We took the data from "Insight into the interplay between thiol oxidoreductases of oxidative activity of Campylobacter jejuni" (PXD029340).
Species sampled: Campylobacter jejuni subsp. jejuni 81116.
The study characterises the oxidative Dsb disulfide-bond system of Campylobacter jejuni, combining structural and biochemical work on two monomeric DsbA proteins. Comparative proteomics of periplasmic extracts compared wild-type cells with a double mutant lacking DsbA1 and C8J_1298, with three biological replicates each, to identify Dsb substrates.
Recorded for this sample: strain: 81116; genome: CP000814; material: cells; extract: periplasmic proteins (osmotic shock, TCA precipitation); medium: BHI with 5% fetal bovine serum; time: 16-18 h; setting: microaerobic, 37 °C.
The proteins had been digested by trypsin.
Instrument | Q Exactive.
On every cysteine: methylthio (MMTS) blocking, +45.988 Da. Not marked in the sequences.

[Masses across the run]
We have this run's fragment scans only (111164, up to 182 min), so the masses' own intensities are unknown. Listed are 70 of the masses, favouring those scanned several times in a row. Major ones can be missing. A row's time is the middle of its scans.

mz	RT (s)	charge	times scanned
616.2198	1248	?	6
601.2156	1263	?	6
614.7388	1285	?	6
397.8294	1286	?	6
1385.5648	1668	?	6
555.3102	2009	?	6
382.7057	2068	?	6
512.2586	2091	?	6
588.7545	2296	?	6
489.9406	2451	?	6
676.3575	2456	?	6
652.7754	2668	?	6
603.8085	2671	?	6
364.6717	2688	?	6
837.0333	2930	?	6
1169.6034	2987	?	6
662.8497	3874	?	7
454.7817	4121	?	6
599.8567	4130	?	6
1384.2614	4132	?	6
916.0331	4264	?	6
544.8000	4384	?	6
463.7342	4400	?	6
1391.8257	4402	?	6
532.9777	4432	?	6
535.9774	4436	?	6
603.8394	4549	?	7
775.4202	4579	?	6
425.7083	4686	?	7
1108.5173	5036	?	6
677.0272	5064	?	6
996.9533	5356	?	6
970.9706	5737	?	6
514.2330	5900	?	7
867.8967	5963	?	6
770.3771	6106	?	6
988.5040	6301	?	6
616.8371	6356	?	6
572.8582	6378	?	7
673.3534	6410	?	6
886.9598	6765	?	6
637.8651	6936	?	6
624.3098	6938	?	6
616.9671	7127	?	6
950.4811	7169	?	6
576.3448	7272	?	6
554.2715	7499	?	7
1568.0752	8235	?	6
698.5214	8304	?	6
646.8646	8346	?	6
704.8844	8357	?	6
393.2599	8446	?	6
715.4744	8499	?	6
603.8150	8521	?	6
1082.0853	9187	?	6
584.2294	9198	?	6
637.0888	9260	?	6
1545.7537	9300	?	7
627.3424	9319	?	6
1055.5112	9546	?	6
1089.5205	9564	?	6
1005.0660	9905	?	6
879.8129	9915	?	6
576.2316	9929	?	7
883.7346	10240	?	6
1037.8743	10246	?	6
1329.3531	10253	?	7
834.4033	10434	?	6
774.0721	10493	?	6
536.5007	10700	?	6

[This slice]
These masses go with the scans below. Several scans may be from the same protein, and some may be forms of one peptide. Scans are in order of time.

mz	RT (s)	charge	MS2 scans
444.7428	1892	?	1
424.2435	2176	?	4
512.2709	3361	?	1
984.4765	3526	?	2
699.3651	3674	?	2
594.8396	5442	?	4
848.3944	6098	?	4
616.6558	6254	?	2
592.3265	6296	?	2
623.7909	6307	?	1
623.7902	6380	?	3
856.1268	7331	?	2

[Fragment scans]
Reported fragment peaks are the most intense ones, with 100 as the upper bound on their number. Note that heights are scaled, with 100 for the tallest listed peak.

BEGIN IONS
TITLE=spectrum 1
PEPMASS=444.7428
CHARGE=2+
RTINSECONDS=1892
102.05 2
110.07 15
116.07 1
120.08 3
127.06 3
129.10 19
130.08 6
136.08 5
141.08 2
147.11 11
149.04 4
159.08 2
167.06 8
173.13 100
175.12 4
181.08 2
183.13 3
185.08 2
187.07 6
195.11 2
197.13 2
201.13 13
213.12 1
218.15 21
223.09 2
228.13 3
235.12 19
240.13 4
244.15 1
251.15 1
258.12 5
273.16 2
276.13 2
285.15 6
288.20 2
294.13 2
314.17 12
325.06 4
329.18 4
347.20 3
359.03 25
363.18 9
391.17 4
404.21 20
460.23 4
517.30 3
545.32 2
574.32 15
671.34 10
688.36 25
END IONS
Fragment assignments: 147.11 is y1, 404.21 is y4, 517.30 is y5, 574.32 is y6, 688.36 is y7, 201.13 is b2, 671.34 is b7, 329.18 is y3-H2O, 173.13 is a2, 159.08 is internal GE-CO, 187.07 is internal GE, 228.13 is internal LN, 285.15 is internal LNG
Putative peptide: SLNGIGEAK [fairly high]

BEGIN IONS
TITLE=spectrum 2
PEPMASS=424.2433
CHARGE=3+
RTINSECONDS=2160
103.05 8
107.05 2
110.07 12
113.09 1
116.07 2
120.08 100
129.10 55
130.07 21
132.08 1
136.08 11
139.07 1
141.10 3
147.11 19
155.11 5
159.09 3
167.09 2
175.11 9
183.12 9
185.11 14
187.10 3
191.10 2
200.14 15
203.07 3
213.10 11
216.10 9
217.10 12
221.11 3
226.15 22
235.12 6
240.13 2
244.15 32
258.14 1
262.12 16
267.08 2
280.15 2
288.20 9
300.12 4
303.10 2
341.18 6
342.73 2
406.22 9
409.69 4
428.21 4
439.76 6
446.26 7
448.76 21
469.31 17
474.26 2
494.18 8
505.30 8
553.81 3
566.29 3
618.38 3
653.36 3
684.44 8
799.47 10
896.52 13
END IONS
Fragment assignments: 469.31 is y4, 684.44 is y6, 342.73 is y6++, 799.47 is y7, 896.52 is y8, 448.76 is y8++, 505.30 is y9++, 262.12 is b2, 129.10 is y1-H2O, 226.15 is y2-H2O, 439.76 is y8-H2O++, 428.21 is internal PDSK, 653.36 is internal PDSKPK, 120.08 is imm(F)
Putative peptide: FNLPDSKPKPK [high]

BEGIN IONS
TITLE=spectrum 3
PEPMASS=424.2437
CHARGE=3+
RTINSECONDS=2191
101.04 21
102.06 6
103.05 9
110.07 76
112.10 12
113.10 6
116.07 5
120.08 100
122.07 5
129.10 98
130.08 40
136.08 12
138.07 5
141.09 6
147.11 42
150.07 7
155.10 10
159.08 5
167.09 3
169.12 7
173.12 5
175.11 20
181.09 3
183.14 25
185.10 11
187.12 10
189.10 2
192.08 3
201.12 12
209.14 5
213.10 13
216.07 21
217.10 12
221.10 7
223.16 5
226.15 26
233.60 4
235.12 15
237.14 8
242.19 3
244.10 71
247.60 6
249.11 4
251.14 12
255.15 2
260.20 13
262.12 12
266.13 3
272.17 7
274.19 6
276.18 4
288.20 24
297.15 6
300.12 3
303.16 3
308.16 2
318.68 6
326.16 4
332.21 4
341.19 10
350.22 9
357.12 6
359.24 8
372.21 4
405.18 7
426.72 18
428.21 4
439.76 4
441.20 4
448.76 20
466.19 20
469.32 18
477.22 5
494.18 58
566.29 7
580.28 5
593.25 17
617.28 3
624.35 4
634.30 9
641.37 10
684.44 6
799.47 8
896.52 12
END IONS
The same precursor as scan 2. The peaks in common include scan 2's b2, y4, y6, y7, y8 and y8++.
Fragment assignments: 147.11 is y1, 469.32 is y4, 684.44 is y6, 799.47 is y7, 896.52 is y8, 448.76 is y8++, 262.12 is b2, 439.76 is y8-H2O++, 120.08 is imm(F)
Putative peptide: FNLPDSKPKPK [fairly high]

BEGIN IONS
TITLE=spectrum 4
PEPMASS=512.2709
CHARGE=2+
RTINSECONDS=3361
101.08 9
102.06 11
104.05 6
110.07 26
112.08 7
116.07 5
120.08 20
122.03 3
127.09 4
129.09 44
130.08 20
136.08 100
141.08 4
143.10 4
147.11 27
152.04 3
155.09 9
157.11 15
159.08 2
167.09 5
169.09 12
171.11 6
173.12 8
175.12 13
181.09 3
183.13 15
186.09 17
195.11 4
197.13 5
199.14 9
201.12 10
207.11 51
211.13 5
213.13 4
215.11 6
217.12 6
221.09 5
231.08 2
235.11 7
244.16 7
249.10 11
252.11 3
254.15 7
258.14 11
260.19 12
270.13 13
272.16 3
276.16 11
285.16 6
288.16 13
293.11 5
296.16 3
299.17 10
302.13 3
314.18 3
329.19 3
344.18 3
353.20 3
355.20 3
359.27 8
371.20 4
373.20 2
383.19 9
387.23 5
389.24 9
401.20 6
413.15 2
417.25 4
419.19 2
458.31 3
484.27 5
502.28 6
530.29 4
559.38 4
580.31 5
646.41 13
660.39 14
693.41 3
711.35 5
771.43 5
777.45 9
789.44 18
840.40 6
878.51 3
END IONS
Fragment assignments: 276.16 is y2, 389.24 is y3, 660.39 is y6, 789.44 is y7, 235.11 is b2, 258.14 is y2-H2O, 771.43 is y7-H2O, 207.11 is a2, 401.20 is internal EASL, 102.06 is imm(E), 136.08 is imm(Y)
Putative peptide: AYEASLIEK [low]

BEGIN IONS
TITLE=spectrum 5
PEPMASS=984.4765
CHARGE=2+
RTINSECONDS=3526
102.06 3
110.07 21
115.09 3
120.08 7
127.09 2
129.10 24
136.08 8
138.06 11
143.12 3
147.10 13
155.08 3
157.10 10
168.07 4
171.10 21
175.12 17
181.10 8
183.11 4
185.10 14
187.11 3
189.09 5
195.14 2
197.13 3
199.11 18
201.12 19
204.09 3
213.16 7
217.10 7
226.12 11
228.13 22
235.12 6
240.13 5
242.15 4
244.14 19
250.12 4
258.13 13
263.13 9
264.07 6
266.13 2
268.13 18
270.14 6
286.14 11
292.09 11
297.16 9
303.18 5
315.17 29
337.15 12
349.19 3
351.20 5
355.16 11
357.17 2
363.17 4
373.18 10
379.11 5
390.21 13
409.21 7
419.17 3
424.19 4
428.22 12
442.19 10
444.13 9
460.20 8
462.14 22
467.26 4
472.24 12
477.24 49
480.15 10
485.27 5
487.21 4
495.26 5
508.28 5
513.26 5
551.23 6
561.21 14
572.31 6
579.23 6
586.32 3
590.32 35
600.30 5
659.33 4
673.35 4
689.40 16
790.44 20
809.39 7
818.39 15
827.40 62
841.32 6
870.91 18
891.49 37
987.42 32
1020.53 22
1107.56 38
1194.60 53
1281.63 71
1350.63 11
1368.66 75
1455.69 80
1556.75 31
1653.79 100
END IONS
Fragment assignments: 175.12 is y1, 303.18 is y3, 390.21 is y4, 477.24 is y5, 590.32 is y6, 689.40 is y7, 790.44 is y8, 891.49 is y9, 1020.53 is y10, 1107.56 is y11, 1194.60 is y12, 1281.63 is y13, 1368.66 is y14, 1455.69 is y15, 1556.75 is y16, 1653.79 is y17, 827.40 is y17++, 870.91 is y18++, 228.13 is b3, 315.17 is b4, 513.26 is b6, 600.30 is b7, 572.31 is y6-H2O, 1350.63 is y14-H2O, 818.39 is y17-H2O++, 297.16 is b4-H2O, 485.27 is a6, 181.10 is internal PT-H2O, 183.11 is internal IS-H2O, 189.09 is internal TS, 199.11 is internal PT, 201.12 is internal IS, 213.16 is internal VI, 419.17 is internal SETT, 460.20 is internal PTSSS, 102.06 is imm(E)
Putative peptide: GGISPTSSSSSETTVISSGAR [high]

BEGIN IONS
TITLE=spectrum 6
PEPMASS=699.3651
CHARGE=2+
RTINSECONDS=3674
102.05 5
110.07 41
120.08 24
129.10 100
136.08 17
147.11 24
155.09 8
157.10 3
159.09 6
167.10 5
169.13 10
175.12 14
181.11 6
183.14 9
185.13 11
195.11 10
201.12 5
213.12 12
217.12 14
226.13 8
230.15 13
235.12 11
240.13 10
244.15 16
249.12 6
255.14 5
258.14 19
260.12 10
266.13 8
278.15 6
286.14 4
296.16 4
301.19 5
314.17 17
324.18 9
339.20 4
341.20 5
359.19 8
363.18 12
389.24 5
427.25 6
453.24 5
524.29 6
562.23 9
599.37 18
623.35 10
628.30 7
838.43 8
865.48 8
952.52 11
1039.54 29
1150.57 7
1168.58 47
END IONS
Fragment assignments: 175.12 is y1, 524.29 is y4, 623.35 is y5, 865.48 is y7, 952.52 is y8, 1039.54 is y9, 1168.58 is y10, 230.15 is b2, 359.19 is b3, 1150.57 is y10-H2O, 213.12 is b2-NH3, 120.08 is imm(F)
Putative peptide: TKESSLEVFTTR [high]

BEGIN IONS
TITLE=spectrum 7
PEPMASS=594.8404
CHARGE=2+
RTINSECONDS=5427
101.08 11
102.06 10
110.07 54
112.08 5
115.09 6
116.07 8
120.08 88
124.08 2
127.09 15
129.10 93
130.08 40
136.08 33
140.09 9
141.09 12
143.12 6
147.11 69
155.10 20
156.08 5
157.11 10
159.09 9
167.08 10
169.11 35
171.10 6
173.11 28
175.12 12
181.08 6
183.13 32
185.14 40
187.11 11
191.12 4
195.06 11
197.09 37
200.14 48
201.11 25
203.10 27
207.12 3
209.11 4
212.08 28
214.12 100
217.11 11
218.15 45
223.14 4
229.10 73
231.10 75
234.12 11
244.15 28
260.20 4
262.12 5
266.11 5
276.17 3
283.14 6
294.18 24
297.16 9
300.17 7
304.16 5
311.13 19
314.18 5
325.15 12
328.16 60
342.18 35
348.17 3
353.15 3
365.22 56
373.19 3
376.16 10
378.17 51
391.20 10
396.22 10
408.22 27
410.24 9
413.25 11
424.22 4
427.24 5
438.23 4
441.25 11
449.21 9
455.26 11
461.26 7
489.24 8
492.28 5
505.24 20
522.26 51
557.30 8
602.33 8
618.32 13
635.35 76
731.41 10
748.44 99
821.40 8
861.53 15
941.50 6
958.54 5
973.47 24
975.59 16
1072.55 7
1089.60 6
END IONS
Fragment assignments: 147.11 is y1, 294.18 is y2, 408.22 is y3, 522.26 is y4, 635.35 is y5, 748.44 is y6, 861.53 is y7, 1089.60 is y9, 214.12 is b2, 328.16 is b3, 441.25 is b4, 276.17 is y2-H2O, 391.20 is y3-NH3, 505.24 is y4-NH3, 618.32 is y5-NH3, 731.41 is y6-NH3, 958.54 is y8-NH3, 197.09 is b2-NH3, 311.13 is b3-NH3, 424.22 is b4-NH3, 300.17 is a3, 413.25 is a4, 455.26 is internal NNII, 489.24 is internal LNNF, 120.08 is imm(F)
Putative peptide: VNNIILNNFK [high]

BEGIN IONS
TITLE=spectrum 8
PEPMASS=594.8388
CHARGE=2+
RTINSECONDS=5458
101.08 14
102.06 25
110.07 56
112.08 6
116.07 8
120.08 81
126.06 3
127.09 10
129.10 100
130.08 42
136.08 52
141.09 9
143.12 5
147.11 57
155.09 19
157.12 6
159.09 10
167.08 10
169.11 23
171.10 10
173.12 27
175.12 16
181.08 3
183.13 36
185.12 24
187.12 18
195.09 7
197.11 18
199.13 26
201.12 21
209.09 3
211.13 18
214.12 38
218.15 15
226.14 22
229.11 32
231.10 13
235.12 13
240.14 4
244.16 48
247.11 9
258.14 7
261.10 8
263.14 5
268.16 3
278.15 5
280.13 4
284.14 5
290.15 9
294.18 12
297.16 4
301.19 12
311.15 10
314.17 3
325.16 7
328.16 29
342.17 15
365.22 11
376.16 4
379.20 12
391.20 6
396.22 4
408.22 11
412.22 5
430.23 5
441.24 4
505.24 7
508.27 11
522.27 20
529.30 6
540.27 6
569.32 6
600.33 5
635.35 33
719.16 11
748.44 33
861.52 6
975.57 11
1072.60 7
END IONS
Same precursor as scan 7. Recurring here: that scan's b3, b4, y2, y3, y4, y5, y6 and y7.
Fragment assignments: 294.18 is y2, 408.22 is y3, 522.27 is y4, 635.35 is y5, 748.44 is y6, 861.52 is y7, 214.12 is b2, 328.16 is b3, 441.24 is b4, 391.20 is y3-NH3, 505.24 is y4-NH3, 120.08 is imm(F)
Putative peptide: VNNIILNNFK [high]

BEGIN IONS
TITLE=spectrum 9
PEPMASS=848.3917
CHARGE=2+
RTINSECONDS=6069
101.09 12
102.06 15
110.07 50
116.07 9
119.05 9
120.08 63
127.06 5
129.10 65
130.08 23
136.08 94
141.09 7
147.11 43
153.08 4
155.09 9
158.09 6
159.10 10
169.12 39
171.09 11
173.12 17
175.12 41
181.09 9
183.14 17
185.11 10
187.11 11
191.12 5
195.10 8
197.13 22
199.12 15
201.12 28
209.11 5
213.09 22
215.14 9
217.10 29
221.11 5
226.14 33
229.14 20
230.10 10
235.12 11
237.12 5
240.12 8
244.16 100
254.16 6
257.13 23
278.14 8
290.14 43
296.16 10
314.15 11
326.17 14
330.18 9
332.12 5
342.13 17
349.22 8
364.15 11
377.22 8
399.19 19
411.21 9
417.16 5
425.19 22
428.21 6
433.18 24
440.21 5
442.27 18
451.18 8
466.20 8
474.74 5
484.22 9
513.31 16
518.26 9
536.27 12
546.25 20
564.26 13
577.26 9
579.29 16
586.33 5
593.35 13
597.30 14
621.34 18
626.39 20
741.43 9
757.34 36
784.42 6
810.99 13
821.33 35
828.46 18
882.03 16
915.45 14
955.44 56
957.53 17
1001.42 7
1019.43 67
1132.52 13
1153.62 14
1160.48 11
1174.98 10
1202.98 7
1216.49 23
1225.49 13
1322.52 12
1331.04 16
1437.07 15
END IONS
Fragment assignments: 147.11 is y1, 821.33 is y7, 1019.43 is y9, 1132.52 is y10, 364.15 is b3, 451.18 is b4, 564.26 is b5, 130.08 is y1-NH3, 757.34 is y7-CH4SO, 955.44 is y9-CH4SO, 1001.42 is y9-H2O, 433.18 is b4-H2O, 546.25 is b5-H2O, 536.27 is a5, 102.06 is imm(E), 120.08 is imm(F)
Putative peptide: TDFSLIPTPM(ox)GDEEK [fairly high]

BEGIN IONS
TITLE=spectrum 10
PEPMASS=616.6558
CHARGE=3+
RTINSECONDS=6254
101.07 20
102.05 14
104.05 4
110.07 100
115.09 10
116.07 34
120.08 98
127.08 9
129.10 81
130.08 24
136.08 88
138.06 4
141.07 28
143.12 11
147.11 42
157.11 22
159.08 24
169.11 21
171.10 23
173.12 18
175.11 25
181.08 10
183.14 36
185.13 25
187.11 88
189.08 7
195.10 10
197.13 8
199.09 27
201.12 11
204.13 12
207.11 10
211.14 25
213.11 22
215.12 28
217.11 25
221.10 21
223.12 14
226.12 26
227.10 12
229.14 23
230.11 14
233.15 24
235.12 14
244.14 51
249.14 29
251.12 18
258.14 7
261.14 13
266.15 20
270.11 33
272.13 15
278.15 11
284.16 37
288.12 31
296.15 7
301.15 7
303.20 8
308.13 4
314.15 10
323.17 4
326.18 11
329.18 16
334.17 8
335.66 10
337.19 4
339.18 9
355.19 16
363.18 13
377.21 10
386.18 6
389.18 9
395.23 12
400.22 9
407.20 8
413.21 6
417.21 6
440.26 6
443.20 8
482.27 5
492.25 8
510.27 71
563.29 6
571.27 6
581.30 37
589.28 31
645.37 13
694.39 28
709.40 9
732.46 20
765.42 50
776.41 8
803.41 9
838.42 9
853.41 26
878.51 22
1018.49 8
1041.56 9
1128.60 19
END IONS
Fragment assignments: 413.21 is y3, 207.11 is y3++, 510.27 is y4, 581.30 is y5, 694.39 is y6, 765.42 is y7, 878.51 is y8, 1041.56 is y9, 1128.60 is y10, 288.12 is b3, 492.25 is y4-H2O, 563.29 is y5-H2O, 339.18 is y6-NH3++, 270.11 is b3-H2O, 102.05 is imm(E), 110.07 is imm(H), 136.08 is imm(Y)
Putative peptide: ADTIYGVSYIALAPEHK [high]

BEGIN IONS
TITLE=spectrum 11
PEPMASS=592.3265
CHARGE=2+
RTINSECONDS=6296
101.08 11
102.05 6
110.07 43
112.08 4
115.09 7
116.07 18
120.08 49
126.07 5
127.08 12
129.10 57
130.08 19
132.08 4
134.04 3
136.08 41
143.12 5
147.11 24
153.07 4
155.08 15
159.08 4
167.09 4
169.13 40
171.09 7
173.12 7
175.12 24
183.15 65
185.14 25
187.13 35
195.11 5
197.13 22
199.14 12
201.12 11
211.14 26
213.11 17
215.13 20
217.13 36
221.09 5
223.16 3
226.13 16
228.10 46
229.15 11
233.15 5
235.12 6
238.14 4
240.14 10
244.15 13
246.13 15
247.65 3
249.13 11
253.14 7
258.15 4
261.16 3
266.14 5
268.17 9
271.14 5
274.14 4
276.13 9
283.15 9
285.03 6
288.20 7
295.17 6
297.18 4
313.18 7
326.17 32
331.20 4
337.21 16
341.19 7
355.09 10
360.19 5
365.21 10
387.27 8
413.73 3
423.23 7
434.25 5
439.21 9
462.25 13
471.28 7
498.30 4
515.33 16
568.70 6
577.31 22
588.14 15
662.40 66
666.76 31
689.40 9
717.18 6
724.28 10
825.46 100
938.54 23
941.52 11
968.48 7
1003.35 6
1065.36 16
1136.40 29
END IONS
Fragment assignments: 175.12 is y1, 288.20 is y2, 387.27 is y3, 515.33 is y4, 662.40 is y5, 825.46 is y6, 938.54 is y7, 498.30 is y4-NH3, 120.08 is imm(F), 136.08 is imm(Y)
Putative peptide: GSTLYFQVLR [high]

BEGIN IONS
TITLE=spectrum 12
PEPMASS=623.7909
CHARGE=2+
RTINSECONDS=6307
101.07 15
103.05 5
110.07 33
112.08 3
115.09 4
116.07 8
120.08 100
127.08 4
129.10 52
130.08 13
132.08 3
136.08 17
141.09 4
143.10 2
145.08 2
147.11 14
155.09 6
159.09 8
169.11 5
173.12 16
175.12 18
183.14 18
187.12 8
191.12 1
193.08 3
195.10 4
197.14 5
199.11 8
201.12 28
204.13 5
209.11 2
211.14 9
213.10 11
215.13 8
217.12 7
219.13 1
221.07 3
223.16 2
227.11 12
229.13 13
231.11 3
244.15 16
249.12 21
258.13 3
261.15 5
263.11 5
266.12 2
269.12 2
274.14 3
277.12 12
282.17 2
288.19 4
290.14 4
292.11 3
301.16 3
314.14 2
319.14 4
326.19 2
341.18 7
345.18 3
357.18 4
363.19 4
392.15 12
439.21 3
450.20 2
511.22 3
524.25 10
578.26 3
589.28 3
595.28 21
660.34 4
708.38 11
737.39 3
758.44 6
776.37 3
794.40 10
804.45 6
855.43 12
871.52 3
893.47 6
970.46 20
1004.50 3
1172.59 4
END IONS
Fragment assignments: 175.12 is y1, 524.25 is y4, 595.28 is y5, 855.43 is y7, 970.46 is y8, 277.12 is b2, 392.15 is b3, 450.20 is y3-NH3, 578.26 is y5-NH3, 249.12 is a2, 120.08 is imm(F), 136.08 is imm(Y)
Putative peptide: FEDFLAGYER [high]

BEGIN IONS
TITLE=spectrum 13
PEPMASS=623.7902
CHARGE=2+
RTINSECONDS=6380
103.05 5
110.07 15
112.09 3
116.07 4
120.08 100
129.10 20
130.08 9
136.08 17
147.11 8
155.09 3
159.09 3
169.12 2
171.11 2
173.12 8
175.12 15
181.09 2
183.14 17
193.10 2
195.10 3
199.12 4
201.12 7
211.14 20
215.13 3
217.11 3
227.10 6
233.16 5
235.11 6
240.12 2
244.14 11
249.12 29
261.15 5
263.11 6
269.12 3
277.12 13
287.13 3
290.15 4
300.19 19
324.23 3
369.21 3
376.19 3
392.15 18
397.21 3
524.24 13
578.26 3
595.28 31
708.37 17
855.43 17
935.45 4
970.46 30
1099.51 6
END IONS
Same precursor as scan 12. Recurring here: scan 12's b2, b3, y1, y4, y5, y7 and y8.
Fragment assignments: 175.12 is y1, 524.24 is y4, 595.28 is y5, 708.37 is y6, 855.43 is y7, 970.46 is y8, 1099.51 is y9, 277.12 is b2, 392.15 is b3, 287.13 is y2-NH3, 578.26 is y5-NH3, 249.12 is a2, 376.19 is internal DFL, 120.08 is imm(F), 136.08 is imm(Y)
Putative peptide: FEDFLAGYER [high]

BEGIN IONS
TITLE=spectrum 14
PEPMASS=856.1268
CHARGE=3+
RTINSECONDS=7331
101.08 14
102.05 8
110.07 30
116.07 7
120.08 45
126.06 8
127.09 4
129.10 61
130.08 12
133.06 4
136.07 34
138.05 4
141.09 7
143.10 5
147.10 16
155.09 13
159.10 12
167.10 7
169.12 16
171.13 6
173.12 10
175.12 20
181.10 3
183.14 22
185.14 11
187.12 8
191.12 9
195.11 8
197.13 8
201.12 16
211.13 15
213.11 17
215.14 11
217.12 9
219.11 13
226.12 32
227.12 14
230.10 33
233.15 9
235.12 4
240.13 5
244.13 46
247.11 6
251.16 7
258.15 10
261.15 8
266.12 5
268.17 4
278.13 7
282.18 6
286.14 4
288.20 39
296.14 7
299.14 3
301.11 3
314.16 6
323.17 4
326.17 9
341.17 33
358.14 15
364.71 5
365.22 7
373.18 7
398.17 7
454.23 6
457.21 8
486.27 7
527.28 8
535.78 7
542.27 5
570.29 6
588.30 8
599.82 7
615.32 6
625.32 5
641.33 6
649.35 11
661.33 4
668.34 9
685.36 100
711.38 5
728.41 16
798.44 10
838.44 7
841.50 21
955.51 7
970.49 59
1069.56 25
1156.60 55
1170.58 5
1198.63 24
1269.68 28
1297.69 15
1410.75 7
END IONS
Fragment assignments: 175.12 is y1, 288.20 is y2, 588.30 is y5, 685.36 is y6, 798.44 is y7, 970.49 is y9, 1069.56 is y10, 1156.60 is y11, 1269.68 is y12, 615.32 is b5, 728.41 is b6, 364.71 is b6++, 841.50 is b7, 535.78 is b9++, 1198.63 is b10, 599.82 is b10++, 1297.69 is b11, 649.35 is b11++, 1410.75 is b12, 668.34 is y6-NH3, 838.44 is y8-NH3, 570.29 is y11-NH3++, 226.12 is b2-NH3, 323.17 is b3-NH3, 711.38 is b6-NH3, 527.28 is b9-NH3++, 201.12 is internal IS, 268.17 is internal GLP, 286.14 is internal DGL, 301.11 is internal AND, 373.18 is internal PQF, 398.17 is internal PAND, 486.27 is internal PQFL, 120.08 is imm(F)
Putative peptide: KNPQFLINDQVISVDGLPANDLR [high]

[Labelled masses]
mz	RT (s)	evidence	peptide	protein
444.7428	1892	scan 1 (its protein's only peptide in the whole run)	SLNGIGEAK	ComEA family DNA-binding protein (A0A6C7QDT9) (rests on one peptide)
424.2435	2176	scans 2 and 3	FNLPDSKPKPK	PDZ domain-containing protein (A0A6C7R7F5)
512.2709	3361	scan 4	AYEASLIEK (only a guess)	leuS, if the peptide is right
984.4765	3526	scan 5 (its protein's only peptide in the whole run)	GGISPTSSSSSETTVISSGAR	Polymer-forming cytoskeletal family protein (A0A630BU43) (rests on one peptide)
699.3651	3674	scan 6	TKESSLEVFTTR	leuS
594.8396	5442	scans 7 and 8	VNNIILNNFK	PDZ domain-containing protein (A0A6C7R7F5)
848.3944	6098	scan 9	TDFSLIPTPM(ox)GDEEK	PDZ domain-containing protein (A0A6C7R7F5)
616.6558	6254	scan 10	ADTIYGVSYIALAPEHK	leuS
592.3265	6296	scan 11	GSTLYFQVLR	PDZ domain-containing protein (A0A6C7R7F5)
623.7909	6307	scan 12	FEDFLAGYER	PDZ domain-containing protein (A0A6C7R7F5)
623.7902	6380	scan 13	FEDFLAGYER	PDZ domain-containing protein (A0A6C7R7F5)
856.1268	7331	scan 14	KNPQFLINDQVISVDGLPANDLR	PDZ domain-containing protein (A0A6C7R7F5)

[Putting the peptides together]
- Scans 2, 3, 7, 8, 9, 11, 12, 13 and 14: 6 peptides of PDZ domain-containing protein (FZ783_02620, A0A6C7R7F5). These scans cover residues 22-31, 79-93, 190-212, 224-233, 252-262 and 303-312 of its 364 residues.
- Scans 6 and 10: 2 peptides of Leucine--tRNA ligase (leuS, A8FME4). These scans cover residues 243-271 of its 809 residues. Scan 4 may belong here too.